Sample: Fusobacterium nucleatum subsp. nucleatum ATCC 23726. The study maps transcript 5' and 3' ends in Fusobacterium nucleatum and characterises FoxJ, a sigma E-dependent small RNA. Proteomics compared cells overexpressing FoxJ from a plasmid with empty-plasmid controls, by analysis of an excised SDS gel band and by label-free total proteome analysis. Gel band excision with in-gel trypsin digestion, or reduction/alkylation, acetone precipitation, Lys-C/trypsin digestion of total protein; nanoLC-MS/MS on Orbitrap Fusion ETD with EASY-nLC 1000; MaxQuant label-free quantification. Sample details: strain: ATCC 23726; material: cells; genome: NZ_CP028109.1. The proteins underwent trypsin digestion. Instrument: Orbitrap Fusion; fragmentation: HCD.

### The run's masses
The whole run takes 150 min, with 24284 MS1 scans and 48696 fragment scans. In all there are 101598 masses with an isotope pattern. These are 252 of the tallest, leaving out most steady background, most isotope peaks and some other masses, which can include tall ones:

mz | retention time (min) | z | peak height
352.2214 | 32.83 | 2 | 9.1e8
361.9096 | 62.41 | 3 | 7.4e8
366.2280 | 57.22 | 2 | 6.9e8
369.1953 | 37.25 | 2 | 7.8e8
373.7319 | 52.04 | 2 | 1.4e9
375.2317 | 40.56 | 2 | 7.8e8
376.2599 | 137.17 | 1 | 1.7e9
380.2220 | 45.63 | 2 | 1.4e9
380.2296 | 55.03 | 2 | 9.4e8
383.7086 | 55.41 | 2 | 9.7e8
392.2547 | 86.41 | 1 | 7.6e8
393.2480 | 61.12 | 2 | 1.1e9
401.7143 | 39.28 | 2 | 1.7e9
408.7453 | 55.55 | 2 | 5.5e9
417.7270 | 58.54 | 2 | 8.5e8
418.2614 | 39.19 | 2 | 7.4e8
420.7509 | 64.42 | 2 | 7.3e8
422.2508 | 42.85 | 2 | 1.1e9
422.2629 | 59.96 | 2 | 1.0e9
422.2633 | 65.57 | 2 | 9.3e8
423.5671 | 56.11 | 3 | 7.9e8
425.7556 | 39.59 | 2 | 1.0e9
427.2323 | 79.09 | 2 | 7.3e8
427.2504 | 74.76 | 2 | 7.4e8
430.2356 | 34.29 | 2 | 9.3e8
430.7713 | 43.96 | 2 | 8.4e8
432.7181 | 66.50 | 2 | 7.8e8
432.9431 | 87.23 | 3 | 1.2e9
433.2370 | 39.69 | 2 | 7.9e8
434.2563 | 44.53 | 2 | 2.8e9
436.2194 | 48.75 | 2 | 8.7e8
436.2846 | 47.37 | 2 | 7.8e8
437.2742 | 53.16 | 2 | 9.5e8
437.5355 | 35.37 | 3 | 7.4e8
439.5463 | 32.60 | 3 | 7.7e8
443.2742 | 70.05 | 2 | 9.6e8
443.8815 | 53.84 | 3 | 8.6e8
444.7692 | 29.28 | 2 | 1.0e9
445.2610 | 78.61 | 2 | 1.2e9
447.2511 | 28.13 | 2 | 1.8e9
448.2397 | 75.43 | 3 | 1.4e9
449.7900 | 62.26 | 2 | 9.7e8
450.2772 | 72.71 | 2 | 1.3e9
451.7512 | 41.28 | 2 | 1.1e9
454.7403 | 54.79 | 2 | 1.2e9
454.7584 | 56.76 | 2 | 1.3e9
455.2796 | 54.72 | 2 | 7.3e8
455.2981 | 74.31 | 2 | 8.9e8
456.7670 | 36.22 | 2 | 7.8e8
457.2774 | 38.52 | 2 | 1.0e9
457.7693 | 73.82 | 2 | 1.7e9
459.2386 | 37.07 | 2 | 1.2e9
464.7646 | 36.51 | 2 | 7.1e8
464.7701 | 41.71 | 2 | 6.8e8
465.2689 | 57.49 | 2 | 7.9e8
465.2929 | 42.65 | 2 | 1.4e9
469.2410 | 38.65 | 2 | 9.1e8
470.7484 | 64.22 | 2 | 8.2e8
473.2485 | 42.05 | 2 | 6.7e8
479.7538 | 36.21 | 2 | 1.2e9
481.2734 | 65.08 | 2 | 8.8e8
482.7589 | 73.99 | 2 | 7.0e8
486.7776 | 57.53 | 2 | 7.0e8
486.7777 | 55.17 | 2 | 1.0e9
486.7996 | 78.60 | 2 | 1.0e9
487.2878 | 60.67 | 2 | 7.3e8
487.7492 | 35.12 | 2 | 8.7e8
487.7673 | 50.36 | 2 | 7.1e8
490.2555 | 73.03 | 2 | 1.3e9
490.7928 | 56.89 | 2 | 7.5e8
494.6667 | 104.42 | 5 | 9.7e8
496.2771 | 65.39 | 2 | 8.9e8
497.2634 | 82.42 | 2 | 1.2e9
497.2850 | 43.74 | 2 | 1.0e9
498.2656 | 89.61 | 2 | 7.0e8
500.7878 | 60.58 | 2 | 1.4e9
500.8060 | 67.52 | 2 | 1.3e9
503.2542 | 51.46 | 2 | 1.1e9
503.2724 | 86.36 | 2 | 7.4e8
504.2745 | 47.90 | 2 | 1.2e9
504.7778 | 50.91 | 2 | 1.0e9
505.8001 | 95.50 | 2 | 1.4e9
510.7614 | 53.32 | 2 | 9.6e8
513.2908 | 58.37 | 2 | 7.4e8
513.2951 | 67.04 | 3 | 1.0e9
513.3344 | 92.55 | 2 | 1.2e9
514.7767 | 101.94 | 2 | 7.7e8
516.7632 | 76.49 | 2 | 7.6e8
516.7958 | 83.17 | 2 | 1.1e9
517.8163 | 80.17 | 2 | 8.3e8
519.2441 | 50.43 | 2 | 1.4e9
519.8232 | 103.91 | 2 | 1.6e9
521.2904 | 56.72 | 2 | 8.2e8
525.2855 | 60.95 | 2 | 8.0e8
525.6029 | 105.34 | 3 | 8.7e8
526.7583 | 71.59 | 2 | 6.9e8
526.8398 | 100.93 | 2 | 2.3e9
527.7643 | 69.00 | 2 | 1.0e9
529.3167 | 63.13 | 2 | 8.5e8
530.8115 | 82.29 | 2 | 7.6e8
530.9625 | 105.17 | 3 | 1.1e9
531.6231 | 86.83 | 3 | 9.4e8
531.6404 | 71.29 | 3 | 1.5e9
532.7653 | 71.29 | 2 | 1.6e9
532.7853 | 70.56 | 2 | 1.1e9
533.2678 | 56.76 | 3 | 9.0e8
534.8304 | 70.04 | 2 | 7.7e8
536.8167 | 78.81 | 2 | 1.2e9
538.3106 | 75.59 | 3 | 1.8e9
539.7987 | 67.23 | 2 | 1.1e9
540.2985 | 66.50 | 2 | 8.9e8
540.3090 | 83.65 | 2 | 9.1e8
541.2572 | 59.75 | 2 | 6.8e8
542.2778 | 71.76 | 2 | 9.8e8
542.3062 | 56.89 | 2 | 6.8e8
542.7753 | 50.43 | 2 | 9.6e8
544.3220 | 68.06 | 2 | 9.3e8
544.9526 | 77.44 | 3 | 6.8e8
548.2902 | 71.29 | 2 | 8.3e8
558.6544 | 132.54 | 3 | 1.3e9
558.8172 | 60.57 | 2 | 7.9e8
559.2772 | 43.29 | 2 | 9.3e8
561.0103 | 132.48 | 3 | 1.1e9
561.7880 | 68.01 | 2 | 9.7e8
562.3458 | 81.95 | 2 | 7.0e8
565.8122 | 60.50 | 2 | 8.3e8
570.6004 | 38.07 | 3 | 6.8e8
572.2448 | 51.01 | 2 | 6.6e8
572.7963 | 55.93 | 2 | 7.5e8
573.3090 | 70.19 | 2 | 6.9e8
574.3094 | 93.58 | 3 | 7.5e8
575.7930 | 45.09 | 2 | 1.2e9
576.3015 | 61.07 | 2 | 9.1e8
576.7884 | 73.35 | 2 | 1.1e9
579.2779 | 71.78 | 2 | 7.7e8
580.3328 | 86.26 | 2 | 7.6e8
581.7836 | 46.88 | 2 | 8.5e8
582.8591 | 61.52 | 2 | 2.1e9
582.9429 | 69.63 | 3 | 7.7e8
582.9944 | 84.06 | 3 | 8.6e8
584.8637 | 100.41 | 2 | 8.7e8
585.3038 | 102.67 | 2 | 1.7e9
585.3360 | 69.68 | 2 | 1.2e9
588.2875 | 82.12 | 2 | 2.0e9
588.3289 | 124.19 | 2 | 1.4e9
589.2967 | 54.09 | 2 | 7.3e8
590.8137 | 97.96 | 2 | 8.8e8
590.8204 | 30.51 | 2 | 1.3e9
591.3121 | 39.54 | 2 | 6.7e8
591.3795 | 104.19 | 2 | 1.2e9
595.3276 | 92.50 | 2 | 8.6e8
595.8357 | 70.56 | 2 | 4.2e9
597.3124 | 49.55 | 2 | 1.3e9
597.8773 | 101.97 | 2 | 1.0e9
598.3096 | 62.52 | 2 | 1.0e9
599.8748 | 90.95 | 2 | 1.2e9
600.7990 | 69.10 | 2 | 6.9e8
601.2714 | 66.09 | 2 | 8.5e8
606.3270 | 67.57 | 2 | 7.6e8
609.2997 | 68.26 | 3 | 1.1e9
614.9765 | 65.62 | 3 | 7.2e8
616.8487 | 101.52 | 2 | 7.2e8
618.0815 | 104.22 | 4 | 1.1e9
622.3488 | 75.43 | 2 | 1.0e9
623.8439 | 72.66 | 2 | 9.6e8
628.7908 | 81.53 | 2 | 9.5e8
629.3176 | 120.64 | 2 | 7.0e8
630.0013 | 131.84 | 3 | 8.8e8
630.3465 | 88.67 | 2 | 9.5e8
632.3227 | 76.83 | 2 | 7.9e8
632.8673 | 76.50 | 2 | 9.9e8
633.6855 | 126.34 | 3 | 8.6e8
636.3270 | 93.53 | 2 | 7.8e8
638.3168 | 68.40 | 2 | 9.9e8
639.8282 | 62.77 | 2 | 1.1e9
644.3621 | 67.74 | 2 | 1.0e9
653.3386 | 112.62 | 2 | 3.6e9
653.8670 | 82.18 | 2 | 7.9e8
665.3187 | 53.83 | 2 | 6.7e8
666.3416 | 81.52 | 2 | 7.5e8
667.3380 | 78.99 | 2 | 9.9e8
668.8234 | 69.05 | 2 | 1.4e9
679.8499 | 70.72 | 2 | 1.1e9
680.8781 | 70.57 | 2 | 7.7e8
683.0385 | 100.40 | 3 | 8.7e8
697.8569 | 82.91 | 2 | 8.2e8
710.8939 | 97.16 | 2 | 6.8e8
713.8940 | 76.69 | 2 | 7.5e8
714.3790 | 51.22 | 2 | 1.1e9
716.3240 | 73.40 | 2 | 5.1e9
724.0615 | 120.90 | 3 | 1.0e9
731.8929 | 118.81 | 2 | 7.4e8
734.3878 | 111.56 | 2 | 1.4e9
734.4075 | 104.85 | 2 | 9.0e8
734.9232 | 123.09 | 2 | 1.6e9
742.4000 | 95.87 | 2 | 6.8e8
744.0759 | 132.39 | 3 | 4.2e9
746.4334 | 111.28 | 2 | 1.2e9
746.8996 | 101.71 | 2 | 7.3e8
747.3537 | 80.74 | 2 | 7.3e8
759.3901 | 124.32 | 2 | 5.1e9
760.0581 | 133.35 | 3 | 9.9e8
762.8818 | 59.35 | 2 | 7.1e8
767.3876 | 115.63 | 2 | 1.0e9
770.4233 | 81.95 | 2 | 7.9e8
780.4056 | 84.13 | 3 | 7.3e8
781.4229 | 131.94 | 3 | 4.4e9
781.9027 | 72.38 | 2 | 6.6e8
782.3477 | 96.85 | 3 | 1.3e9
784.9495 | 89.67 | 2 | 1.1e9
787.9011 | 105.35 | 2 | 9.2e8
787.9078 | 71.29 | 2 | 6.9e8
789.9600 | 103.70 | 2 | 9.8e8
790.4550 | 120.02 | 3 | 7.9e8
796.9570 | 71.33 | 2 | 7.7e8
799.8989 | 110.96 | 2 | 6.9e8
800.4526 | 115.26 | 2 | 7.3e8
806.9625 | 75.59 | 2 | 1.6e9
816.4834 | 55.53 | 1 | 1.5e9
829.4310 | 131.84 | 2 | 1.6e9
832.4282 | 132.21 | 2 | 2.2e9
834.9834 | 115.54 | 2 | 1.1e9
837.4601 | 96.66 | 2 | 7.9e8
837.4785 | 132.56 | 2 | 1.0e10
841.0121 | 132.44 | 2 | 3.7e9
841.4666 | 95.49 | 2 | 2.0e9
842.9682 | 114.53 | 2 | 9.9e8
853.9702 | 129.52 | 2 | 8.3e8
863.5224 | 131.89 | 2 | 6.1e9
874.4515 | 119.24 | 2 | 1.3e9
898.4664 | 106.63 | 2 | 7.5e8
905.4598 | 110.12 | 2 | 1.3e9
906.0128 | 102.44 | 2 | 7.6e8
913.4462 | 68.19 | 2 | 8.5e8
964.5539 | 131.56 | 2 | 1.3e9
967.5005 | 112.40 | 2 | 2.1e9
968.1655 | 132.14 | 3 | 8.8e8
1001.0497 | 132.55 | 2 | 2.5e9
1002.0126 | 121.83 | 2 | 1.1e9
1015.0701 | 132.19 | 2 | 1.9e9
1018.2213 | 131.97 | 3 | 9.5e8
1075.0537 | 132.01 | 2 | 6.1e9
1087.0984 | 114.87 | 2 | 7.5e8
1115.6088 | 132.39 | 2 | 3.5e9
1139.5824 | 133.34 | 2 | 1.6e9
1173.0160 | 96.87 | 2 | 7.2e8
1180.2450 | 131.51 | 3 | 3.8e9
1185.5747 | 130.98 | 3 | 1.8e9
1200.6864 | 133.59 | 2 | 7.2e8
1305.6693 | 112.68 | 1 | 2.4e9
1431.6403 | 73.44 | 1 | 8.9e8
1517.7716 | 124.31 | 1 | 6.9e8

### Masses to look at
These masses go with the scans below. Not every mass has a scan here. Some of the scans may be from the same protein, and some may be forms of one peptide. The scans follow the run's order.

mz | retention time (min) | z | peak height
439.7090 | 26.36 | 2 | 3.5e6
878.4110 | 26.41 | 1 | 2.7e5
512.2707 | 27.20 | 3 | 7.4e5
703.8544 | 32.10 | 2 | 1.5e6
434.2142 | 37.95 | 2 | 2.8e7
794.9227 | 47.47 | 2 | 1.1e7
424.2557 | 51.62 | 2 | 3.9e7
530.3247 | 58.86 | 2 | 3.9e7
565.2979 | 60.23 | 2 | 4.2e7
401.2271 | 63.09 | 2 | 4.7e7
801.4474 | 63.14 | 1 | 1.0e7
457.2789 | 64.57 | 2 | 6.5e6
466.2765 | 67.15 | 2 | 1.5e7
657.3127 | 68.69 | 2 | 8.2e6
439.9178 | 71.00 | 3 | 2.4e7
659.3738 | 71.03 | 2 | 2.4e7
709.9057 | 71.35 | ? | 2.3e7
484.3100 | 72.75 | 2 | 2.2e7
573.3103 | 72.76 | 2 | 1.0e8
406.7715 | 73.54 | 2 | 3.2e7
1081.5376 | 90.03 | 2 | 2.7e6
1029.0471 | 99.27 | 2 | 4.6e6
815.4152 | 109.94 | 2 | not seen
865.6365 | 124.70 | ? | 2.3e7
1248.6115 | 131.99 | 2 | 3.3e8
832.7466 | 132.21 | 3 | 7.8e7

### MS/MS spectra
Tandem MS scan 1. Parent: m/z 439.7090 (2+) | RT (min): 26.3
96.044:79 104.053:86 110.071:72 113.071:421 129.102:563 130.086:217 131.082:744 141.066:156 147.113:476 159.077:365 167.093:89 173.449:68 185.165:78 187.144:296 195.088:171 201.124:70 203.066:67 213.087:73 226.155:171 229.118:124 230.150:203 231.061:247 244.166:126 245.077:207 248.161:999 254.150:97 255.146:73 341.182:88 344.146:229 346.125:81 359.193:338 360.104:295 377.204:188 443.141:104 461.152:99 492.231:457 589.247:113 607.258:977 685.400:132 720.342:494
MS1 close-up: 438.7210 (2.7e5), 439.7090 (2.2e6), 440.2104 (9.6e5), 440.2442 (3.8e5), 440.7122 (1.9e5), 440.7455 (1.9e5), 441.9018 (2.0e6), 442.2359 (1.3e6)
Peak identities: 147.113: y1 +K, 248.161: y2 +T, 377.204: y3 +E, 492.231: y4 +D, 607.258: y5 +D, 720.342: y6 +L, 159.077: b2 +GT, 129.102: y1-18, 130.086: y1-17, 230.150: y2-18, 359.193: y3-18, 589.247: y5-18, 141.066: b2-18, 254.150: b3-18, 131.082: a2, 244.166: a3, 201.124: internal LD-28, 203.066: internal DD-28, 229.118: internal LD, 231.061: internal DD, 245.077: internal DE, 344.146: internal LDD, 346.125: internal DET, 360.104: internal DDE, 461.152: internal DDET
Sequence: GTLDDETK, probability 0.99

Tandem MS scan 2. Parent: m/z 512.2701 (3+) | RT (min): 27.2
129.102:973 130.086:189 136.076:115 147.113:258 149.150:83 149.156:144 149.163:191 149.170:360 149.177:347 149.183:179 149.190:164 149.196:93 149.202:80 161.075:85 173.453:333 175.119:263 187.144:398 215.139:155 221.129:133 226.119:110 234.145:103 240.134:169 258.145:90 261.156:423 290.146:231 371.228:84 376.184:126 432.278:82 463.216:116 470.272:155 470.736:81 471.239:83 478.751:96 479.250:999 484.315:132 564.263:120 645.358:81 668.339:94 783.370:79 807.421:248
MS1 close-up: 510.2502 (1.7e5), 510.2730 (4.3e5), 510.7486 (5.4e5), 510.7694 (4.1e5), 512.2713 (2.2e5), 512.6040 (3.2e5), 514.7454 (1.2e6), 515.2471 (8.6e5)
Peak identities: 147.113: y1 +K, 261.156: y2 +N, 376.184: y3 +N[+0.9840], 463.216: y4 +S, 564.263: y5 +T, 258.145: b2 +KE, 371.228: b3 +I, 484.315: b4 +I, 129.102: y1-18, 130.086: y1-17, 240.134: b2-18, 234.145: b4-17(2+)
Sequence: KEIIKEETTSN[+0.9840]NK, probability 0.95; else KEIIKEETTSNN[+0.9840]K, probability 0.05

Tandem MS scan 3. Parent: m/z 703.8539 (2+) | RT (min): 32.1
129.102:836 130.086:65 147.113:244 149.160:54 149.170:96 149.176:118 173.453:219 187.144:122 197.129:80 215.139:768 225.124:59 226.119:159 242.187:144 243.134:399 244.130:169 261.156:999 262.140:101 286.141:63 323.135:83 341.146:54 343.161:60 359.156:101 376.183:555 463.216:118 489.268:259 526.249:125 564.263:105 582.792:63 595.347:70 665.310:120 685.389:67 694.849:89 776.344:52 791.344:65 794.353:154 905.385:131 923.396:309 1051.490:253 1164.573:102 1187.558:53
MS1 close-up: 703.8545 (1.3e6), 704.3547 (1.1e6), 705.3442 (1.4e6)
Relative to scan 2, the neutral mass is about 128.10 Da lighter. The peaks in common include scan 2's y1, y2, y3, y4 and y5. Moved by the same mass: that scan's b3 to 243.134 (b2 here).
Peak identities: 147.113: y1 +K, 261.156: y2 +N, 376.183: y3 +N[+0.9840], 463.216: y4 +S, 564.263: y5 +T, 665.310: y6 +T, 794.353: y7 +E, 923.396: y8 +E, 1051.490: y9 +K, 526.249: y9(2+), 1164.573: y10 +I, 582.792: y10(2+), 243.134: b2 +EI, 129.102: y1-18, 130.086: y1-17, 244.130: y2-17, 359.156: y3-17, 776.344: y7-18, 905.385: y8-18, 225.124: b2-18, 595.347: b5-18, 215.139: a2, 694.849: precursor-18(2+), 242.187: internal IK
Sequence: EIIKEETTSN[+0.9840]NK, probability 0.75; else EIIKEETTSNN[+0.9840]K, probability 0.20

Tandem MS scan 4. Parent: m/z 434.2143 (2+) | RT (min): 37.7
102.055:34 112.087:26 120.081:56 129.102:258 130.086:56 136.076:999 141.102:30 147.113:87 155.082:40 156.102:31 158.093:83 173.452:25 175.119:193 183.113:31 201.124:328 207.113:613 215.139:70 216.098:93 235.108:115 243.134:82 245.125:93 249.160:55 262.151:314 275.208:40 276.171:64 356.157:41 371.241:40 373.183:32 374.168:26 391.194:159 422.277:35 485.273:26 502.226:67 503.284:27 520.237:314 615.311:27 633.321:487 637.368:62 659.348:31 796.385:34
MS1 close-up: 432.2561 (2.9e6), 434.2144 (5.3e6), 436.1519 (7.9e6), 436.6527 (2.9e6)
Peak identities: 175.119: y1 +R, 262.151: y2 +S, 391.194: y3 +E, 520.237: y4 +E, 633.321: y5 +L, 796.385: y6 +Y, 235.108: b2 +AY, 158.093: y1-17, 245.125: y2-17, 373.183: y3-18, 374.168: y3-17, 502.226: y4-18, 615.311: y5-18, 207.113: a2, 215.139: internal LE-28, 243.134: internal LE, 102.055: imm(E), 112.087: imm(R-17), 136.076: imm(Y)
Sequence: AYLEESR, probability 0.99

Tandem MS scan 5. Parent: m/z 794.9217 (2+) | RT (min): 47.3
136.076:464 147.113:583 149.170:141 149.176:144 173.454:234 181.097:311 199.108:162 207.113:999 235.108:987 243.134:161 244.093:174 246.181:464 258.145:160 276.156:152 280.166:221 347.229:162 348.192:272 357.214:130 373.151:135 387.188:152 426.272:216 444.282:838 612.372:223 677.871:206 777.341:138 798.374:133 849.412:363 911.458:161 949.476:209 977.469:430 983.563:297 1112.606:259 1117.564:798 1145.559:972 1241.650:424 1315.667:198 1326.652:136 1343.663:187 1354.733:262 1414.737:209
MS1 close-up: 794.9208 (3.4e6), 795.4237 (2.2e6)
Relative to scan 4, this peptide measures about 721.41 Da heavier. Recurring here: scan 4's b2. Shifted by that mass: scan 4's y2 to 983.563 (y9 here), y3 to 1112.606 (y10 here), y4 to 1241.650 (y11 here), y5 to 1354.733 (y12 here).
Peak identities: 147.113: y1 +K, 246.181: y2 +V, 347.229: y3 +T, 444.282: y4 +P, 612.372: y6 +PA, 983.563: y9 +SRQ, 1112.606: y10 +E, 1241.650: y11 +E, 1354.733: y12 +L, 677.871: y12(2+), 235.108: b2 +AY, 348.192: b3 +L, 849.412: b7, 977.469: b8 +Q, 1145.559: b10 +PA, 1343.663: b12 +PT, 426.272: y4-18, 207.113: a2, 949.476: a8, 1117.564: a10, 1315.667: a12, 181.097: internal PT-18, 199.108: internal PT, 243.134: internal LE, 136.076: imm(Y)
Sequence: AYLEESRQPAPTVK, probability 0.99

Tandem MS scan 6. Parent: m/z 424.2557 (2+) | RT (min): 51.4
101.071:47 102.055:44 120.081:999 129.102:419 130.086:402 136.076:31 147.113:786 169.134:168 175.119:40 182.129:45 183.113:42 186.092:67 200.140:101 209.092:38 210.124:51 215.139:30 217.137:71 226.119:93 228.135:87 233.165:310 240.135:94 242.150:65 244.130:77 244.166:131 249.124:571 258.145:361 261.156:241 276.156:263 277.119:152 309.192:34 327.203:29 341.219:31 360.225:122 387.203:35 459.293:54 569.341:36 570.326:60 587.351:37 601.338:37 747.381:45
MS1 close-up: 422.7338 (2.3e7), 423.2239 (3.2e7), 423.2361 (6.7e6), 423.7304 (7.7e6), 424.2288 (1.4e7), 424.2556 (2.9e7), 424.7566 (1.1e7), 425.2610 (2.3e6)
Peak identities: 147.113: y1 +K, 360.225: y3 +VN, 459.293: y4 +V, 587.351: b5, 129.102: y1-18, 130.086: y1-17, 244.130: y2-17, 569.341: b5-18, 570.326: b5-17, 233.165: a2, 200.140: internal QV-28, 228.135: internal QV, 242.150: internal IQ, 327.203: internal QVV, 341.219: internal IQV, 101.071: imm(Q), 120.081: imm(F)
Sequence: FIQVVNK, probability 0.99

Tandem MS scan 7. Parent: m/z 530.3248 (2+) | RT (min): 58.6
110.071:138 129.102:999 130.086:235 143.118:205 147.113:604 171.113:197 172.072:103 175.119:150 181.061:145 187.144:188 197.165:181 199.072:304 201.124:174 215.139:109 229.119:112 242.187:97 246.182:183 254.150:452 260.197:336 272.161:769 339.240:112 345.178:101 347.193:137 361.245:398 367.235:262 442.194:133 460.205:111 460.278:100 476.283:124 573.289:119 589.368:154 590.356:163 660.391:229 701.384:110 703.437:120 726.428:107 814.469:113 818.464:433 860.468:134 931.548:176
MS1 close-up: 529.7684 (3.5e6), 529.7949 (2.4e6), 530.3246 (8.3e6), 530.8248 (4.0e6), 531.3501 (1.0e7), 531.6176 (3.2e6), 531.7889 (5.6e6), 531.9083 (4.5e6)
Peak identities: 147.113: y1 +K, 246.182: y2 +V, 590.356: y6, 703.437: y7 +I, 818.464: y8 +D, 931.548: y9 +I, 242.187: b2 +KI, 701.384: b7, 814.469: b8 +I, 129.102: y1-18, 130.086: y1-17, 345.178: internal ISSG
Sequence: KIDISSGIVK, probability 0.99

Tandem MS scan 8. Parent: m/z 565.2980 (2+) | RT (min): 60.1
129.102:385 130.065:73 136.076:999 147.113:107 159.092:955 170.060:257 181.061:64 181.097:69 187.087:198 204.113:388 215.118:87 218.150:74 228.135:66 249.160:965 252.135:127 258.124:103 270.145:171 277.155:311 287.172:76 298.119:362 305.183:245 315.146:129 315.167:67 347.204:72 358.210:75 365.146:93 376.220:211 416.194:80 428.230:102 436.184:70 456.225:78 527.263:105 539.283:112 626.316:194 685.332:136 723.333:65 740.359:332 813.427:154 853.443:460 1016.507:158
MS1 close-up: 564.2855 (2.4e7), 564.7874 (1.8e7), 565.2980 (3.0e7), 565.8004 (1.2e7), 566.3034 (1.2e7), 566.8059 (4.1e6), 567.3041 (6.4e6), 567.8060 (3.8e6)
Peak identities: 147.113: y1 +K, 218.150: y2 +A, 305.183: y3 +S, 376.220: y4 +A, 539.283: y5 +Y, 270.145: y5(2+), 626.316: y6 +S, 740.359: y7 +N, 853.443: y8 +L, 1016.507: y9 +Y, 277.155: b2 +IY, 129.102: y1-18, 287.172: y3-18, 358.210: y4-18, 723.333: y7-17, 249.160: a2, 228.135: internal LN, 315.167: internal LNS, 365.146: internal NSY, 436.184: internal NSYA, 136.076: imm(Y)
Sequence: IYLNSYASAK, probability 0.99

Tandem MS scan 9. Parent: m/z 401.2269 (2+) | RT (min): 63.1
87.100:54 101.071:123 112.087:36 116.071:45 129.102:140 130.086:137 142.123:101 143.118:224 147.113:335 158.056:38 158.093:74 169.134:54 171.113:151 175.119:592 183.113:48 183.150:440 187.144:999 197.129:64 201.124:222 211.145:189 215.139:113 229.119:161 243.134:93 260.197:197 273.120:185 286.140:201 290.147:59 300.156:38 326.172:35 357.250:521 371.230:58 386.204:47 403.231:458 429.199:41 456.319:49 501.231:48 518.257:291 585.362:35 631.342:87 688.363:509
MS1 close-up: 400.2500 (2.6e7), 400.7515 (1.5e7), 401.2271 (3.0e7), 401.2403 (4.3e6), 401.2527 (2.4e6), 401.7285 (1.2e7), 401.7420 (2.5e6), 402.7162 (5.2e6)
Peak identities: 175.119: y1 +R, 290.147: y2 +D, 403.231: y3 +I, 518.257: y4 +D, 631.342: y5 +I, 688.363: y6 +G, 171.113: b2 +IG, 158.093: y1-17, 273.120: y2-17, 386.204: y3-17, 501.231: y4-17, 143.118: a2, 286.140: internal GID, 112.087: imm(R-17)
Sequence: IGIDIDR, probability 0.99

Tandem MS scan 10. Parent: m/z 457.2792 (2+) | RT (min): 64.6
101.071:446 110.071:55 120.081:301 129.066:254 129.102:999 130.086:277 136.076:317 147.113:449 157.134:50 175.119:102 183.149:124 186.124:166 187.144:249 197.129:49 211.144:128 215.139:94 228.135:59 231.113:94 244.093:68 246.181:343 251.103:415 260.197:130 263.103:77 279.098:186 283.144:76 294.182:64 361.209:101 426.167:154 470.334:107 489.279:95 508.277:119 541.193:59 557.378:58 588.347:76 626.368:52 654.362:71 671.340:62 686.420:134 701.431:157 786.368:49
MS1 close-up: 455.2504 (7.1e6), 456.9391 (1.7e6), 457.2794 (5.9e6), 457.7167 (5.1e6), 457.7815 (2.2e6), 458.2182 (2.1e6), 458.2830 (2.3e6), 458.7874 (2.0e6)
Peak identities: 147.113: y1 +K, 260.197: y2 +L, 470.334: y4 +IP, 654.362: b6, 129.102: y1-18, 130.086: y1-17, 626.368: a6
Sequence: KMSPIPLK, probability 0.45
Probable co-eluting peptide: GADYFDVK (2+, m/z 457.72): 129.066: b2, 244.093: b3, 246.181: y2, 361.209: y3, 508.277: y4, 671.340: y5, 786.368: y6

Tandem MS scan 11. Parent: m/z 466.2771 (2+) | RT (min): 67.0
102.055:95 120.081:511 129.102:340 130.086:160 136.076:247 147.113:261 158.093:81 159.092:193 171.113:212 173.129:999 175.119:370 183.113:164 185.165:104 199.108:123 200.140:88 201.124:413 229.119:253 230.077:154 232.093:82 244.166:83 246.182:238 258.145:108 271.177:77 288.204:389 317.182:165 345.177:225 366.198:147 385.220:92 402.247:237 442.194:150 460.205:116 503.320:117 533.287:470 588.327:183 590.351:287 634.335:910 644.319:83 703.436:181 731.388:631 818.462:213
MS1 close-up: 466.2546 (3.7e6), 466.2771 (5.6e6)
Against scan 7, this peptide measures about 128.10 Da lighter. Shared peaks include that scan's y1, y2, y6, y7 and y8.
Peak identities: 147.113: y1 +K, 246.182: y2 +V, 503.320: y5 +SGI, 590.351: y6 +S, 703.436: y7 +I, 818.462: y8 +D, 229.119: b2 +ID, 129.102: y1-18, 130.086: y1-17, 201.124: a2, 232.093: internal SSG, 258.145: internal SGI, 345.177: internal ISSG
Sequence: IDISSGIVK, probability 0.99
Probable co-eluting peptide: SIPTMNLR (2+, m/z 466.26): 175.119: y1, 288.204: y2, 402.247: y3, 533.287: y4, 634.335: y5, 731.388: y6

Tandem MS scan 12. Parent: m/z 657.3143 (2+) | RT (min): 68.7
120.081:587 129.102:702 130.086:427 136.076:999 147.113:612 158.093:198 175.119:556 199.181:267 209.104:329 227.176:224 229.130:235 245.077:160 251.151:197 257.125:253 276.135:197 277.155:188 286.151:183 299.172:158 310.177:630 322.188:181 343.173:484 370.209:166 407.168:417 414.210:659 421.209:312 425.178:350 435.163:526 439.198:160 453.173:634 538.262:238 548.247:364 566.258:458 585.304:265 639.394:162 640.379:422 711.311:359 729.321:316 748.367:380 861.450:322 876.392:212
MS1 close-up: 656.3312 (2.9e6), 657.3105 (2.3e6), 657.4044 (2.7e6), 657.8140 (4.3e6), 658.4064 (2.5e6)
Peak identities: 147.113: y1 +K, 310.177: y2 +Y, 585.304: y4 +FQ, 748.367: y5 +Y, 861.450: y6 +L, 245.077: b2 +ED, 453.173: b4 +AH, 566.258: b5 +L, 729.321: b6 +Y, 876.392: b7 +F, 129.102: y1-18, 130.086: y1-17, 421.209: y3-17, 435.163: b4-18, 548.247: b5-18, 711.311: b6-18, 425.178: a4, 538.262: a5, 209.104: internal AH, 251.151: internal HL, 276.135: internal FQ, 277.155: internal LY, 322.188: internal AHL, 439.198: internal YFQ, 120.081: imm(F), 136.076: imm(Y)
Sequence: EDAHLYFQYK, probability 0.99

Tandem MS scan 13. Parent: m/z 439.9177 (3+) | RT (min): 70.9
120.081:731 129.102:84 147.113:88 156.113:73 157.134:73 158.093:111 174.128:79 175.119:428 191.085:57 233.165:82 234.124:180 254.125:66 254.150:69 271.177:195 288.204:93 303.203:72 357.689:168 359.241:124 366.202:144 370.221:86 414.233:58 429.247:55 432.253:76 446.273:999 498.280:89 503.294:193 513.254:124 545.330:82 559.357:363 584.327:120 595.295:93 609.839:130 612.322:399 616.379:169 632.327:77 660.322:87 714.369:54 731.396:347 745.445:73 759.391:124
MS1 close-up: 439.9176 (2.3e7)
Peak identities: 175.119: y1 +R, 288.204: y2 +I, 359.241: y3 +A, 446.273: y4 +S, 559.357: y5 +L, 609.839: y10(2+), 370.221: b3 +VNR, 498.280: b4 +Q, 612.322: b5 +N, 759.391: b6 +F, 158.093: y1-17, 271.177: y2-17, 429.247: y4-17, 595.295: b5-17, 584.327: a5, 731.396: a6, 513.254: internal NRQN, 120.081: imm(F)
Sequence: VNRQNFLSAIR, probability 0.99

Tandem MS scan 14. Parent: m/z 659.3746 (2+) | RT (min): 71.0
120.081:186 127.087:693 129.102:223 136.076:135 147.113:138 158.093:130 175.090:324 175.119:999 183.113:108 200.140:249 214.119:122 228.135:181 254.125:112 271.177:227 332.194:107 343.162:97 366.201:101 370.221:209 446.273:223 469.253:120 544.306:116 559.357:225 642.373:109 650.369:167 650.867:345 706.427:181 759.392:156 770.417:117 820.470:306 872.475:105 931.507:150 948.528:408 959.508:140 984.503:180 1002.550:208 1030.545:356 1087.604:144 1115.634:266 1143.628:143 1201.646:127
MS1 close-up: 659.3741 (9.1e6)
Same neutral mass as scan 13, in a different charge state and at about the same time. Recurring here: that scan's b3, b6, y1, y4 and y5.
Peak identities: 175.119: y1 +R, 446.273: y4 +SAI, 559.357: y5 +L, 706.427: y6 +F, 820.470: y7 +N, 948.528: y8 +Q, 214.119: b2 +VN, 370.221: b3 +R, 759.392: b6 +QNF, 872.475: b7 +L, 959.508: b8 +S, 1030.545: b9 +A, 1143.628: b10 +I, 158.093: y1-17, 271.177: y2-17, 931.507: y8-17, 1087.604: y9-17, 544.306: y9-17(2+), 1201.646: y10-17, 1002.550: a9, 1115.634: a10, 650.369: precursor-18(2+), 650.867: precursor-17(2+), 120.081: imm(F)
Sequence: VNRQNFLSAIR, probability 0.99

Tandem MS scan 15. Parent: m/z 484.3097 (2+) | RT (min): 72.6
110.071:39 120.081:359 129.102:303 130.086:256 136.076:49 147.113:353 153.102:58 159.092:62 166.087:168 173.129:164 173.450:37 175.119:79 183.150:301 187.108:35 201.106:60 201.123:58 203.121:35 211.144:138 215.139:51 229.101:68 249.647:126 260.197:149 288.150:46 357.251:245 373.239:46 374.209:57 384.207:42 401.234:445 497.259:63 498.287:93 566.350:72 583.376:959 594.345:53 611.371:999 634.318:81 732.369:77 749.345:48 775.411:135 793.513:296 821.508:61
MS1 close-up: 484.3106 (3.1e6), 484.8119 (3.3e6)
Peak identities: 147.113: y1 +K, 260.197: y2 +L, 357.251: y3 +P, 288.150: b2 +RM, 401.234: b3 +L, 498.287: b4 +P, 249.647: b4(2+), 611.371: b5 +I, 821.508: b7 +PL, 129.102: y1-18, 130.086: y1-17, 384.207: b3-17, 594.345: b5-17, 373.239: a3, 583.376: a5, 793.513: a7, 183.150: internal LP-28, 211.144: internal LP
Sequence: RMLPIPLK, probability 0.99

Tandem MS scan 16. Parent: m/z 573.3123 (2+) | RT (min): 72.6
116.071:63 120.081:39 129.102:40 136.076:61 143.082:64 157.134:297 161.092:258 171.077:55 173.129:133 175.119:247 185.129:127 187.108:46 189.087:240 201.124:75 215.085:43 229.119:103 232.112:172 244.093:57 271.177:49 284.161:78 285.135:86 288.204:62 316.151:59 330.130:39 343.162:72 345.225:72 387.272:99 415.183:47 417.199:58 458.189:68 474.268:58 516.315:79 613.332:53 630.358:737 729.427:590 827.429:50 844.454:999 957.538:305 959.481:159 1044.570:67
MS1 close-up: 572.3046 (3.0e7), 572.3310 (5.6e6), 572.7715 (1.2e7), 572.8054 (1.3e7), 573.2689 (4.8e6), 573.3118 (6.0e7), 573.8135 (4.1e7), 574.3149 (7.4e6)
Peak identities: 175.119: y1 +R, 288.204: y2 +I, 387.272: y3 +V, 516.315: y4 +E, 630.358: y5 +N, 729.427: y6 +V, 844.454: y7 +D, 957.538: y8 +I, 1044.570: y9 +S, 189.087: b2 +TS, 417.199: b4 +ID, 271.177: y2-17, 613.332: y5-17, 827.429: y7-17, 171.077: b2-18, 284.161: b3-18, 161.092: a2, 173.129: internal SI-28, 201.124: internal SI, 229.119: internal ID, 244.093: internal NE, 316.151: internal SID, 343.162: internal VNE, 458.189: internal DVNE
Sequence: TSIDVNEVIR, probability 0.99
Probable co-eluting peptide: ALDDVGVELGR (2+, m/z 572.30): 185.129: b2, 345.225: y3, 415.183: b4, 474.268: y4, 959.481: y9

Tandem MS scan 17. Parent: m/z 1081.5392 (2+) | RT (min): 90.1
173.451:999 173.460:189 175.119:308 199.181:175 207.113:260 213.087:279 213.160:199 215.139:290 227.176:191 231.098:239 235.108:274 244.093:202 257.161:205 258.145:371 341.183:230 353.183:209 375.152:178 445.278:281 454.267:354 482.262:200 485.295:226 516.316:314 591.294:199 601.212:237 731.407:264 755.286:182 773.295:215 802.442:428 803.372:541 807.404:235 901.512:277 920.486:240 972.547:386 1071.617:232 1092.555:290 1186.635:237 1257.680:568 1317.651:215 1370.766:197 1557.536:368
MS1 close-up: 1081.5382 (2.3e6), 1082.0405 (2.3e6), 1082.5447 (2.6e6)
Peak identities: 445.278: y4, 516.316: y5 +A, 731.407: y7 +TN, 802.442: y8 +A, 901.512: y9 +V, 972.547: y10 +A, 1071.617: y11 +V, 1186.635: y12 +D, 1257.680: y13 +A, 1370.766: y14 +I, 375.152: b4, 601.212: b6-18, 773.295: b8-18
Sequence: SGETEDATIADVAVATNAGQIK selected as M+1, probability 0.90

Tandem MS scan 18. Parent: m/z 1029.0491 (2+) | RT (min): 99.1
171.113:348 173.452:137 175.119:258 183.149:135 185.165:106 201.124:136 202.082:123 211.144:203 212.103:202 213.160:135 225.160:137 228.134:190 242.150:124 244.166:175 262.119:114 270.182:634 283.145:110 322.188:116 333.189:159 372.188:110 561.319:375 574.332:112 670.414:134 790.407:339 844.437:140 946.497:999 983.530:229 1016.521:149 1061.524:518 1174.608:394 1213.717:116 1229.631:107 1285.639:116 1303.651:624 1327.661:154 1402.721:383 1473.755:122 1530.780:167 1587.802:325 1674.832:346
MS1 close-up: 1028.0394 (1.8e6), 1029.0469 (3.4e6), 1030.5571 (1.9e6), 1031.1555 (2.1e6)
Peak identities: 175.119: y1 +R, 333.189: y3 +AS, 574.332: y5 +QI, 790.407: y7 +SE, 946.497: y9 +GV, 1061.524: y10 +D, 1174.608: y11 +I, 1303.651: y12 +E, 1402.721: y13 +V, 1473.755: y14 +A, 1530.780: y15 +G, 1587.802: y16 +G, 1674.832: y17 +S, 171.113: b2 +GI, 270.182: b3 +V, 1285.639: y12-18, 185.165: internal IV-28, 201.124: internal LS, 202.082: internal SGG, 213.160: internal IV, 228.134: internal GAV, 242.150: internal QI
Sequence: GIVLSGGAVEIDGVSEQIASR, probability 0.99

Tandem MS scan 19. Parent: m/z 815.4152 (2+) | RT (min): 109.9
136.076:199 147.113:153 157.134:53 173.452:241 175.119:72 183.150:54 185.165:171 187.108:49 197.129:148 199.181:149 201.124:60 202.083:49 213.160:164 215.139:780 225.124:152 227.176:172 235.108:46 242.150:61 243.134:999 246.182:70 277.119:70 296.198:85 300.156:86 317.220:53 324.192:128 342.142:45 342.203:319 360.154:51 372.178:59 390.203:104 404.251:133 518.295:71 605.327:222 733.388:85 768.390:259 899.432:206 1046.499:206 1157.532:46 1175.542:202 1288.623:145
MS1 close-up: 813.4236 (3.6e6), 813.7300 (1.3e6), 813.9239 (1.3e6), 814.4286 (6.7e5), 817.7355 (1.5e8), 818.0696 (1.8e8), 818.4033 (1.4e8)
Peak identities: 147.113: y1 +K, 246.182: y2 +V, 317.220: y3 +A, 404.251: y4 +S, 518.295: y5 +N, 605.327: y6 +S, 768.390: y7 +Y, 899.432: y8 +M, 1046.499: y9 +F, 1175.542: y10 +E, 1288.623: y11 +L, 243.134: b2 +EL, 342.203: b3 +V, 1157.532: y10-18, 225.124: b2-18, 324.192: b3-18, 215.139: a2, 185.165: internal LV-28, 202.083: internal SN, 213.160: internal LV, 277.119: internal EF, 360.154: internal SNSA, 390.203: internal LEF, 136.076: imm(Y)
Sequence: ELVLEFMYSNSAVK, probability 0.99

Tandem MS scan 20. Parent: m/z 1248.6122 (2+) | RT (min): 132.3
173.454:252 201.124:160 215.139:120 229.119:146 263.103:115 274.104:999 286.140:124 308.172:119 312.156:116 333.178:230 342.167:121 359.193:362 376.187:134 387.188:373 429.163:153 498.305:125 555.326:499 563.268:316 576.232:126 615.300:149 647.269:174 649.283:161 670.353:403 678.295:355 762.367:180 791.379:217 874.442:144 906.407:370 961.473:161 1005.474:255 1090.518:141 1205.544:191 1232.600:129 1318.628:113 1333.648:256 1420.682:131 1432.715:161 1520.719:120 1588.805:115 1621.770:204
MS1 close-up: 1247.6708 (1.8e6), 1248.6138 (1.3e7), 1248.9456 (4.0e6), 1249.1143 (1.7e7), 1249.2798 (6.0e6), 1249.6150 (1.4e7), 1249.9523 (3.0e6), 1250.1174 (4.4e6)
Peak identities: 498.305: y4, 555.326: y5 +G, 670.353: y6 +N[+0.9840], 874.442: y8 +GF, 961.473: y9 +S, 1090.518: y10 +E, 1205.544: y11 +D, 1318.628: y12 +I, 1520.719: y14 +TT, 1621.770: y15 +T, 274.104: b3 +TGD, 387.188: b4 +I, 615.300: b6 +ID, 762.367: b7 +F, 359.193: a4, 201.124: internal DI-28, 215.139: internal IT, 229.119: internal DI, 263.103: internal DF, 286.140: internal GDI, 308.172: internal GHL, 376.187: internal IDF
Sequence: TGDIIDFITTTIDESGFN[+0.9840]GHLTK, probability 0.99

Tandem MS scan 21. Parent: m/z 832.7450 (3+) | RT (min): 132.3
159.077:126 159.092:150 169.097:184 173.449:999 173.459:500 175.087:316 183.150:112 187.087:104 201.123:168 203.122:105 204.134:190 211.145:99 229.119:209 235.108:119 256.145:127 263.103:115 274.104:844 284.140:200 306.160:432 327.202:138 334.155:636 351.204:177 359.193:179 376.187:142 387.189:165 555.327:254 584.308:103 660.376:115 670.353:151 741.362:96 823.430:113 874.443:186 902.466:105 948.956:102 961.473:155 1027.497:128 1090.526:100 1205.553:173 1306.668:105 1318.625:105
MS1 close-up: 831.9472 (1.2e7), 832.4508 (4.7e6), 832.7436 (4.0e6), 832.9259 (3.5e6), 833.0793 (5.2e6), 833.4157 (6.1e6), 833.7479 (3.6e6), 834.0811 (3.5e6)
Same neutral mass as scan 20, in a different charge state and at about the same time. Shared peaks include scan 20's b4, y5, y6, y8, y9, y10, y11 and y12.
Peak identities: 555.327: y5, 670.353: y6 +N[+0.9840], 874.443: y8 +GF, 961.473: y9 +S, 1090.526: y10 +E, 1205.553: y11 +D, 1318.625: y12 +I, 159.077: b2 +TG, 274.104: b3 +D, 387.189: b4 +I, 359.193: a4, 376.187: internal IDF
Sequence: TGDIIDFITTTIDESGFN[+0.9840]GHLTK, probability 0.90

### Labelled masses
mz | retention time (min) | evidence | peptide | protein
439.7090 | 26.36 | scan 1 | GTLDDETK | ftsA
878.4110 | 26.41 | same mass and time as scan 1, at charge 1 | GTLDDETK | ftsA
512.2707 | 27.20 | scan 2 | KEIIKEETTSN[+0.9840]NK (site uncertain) | ftsA
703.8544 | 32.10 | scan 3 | EIIKEETTSN[+0.9840]NK (site uncertain) | ftsA
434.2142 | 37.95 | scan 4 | AYLEESR | ftsA
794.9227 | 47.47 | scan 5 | AYLEESRQPAPTVK | ftsA
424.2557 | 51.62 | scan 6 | FIQVVNK | ftsA
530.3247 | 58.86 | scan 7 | KIDISSGIVK | ftsA
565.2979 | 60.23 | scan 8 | IYLNSYASAK | ftsA
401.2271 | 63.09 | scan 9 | IGIDIDR | ftsA
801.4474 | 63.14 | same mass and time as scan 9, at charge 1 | IGIDIDR | ftsA
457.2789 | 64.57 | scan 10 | KMSPIPLK (only a guess) | a variant or close relative of ftsA, if the peptide is right
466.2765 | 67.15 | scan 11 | IDISSGIVK | ftsA
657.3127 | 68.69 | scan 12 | EDAHLYFQYK | dnaN
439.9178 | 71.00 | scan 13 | VNRQNFLSAIR | dnaN
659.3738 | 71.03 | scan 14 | VNRQNFLSAIR | dnaN
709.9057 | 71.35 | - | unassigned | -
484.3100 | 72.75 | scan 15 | RMLPIPLK | ftsA
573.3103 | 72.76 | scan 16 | TSIDVNEVIR | dnaN
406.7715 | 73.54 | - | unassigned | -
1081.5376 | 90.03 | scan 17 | SGETEDATIADVAVATNAGQIK selected as M+1 | eno
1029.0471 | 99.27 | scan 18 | GIVLSGGAVEIDGVSEQIASR | ftsA
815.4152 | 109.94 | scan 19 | ELVLEFMYSNSAVK | dnaN
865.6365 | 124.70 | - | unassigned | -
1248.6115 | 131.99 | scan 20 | TGDIIDFITTTIDESGFN[+0.9840]GHLTK | ftsA
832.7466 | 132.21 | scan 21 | TGDIIDFITTTIDESGFN[+0.9840]GHLTK | ftsA

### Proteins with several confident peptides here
- Scans 1, 2, 3, 4, 5, 6, 7, 8, 9, 11, 15, 18, 20 and 21: 13 peptides of Cell division protein FtsA (ftsA, D5RBA7). These scans cover residues 137-146, 173-204, 294-337, 344-351, 377-390 and 393-405 of its 447 residues. Scan 10 may belong here too.
- Scans 12, 13, 14, 16 and 19: 4 peptides of DNA polymerase III, beta subunit (dnaN, D5RFT5). These scans cover residues 5-15, 55-64, 223-232 and 348-361 of its 381 residues.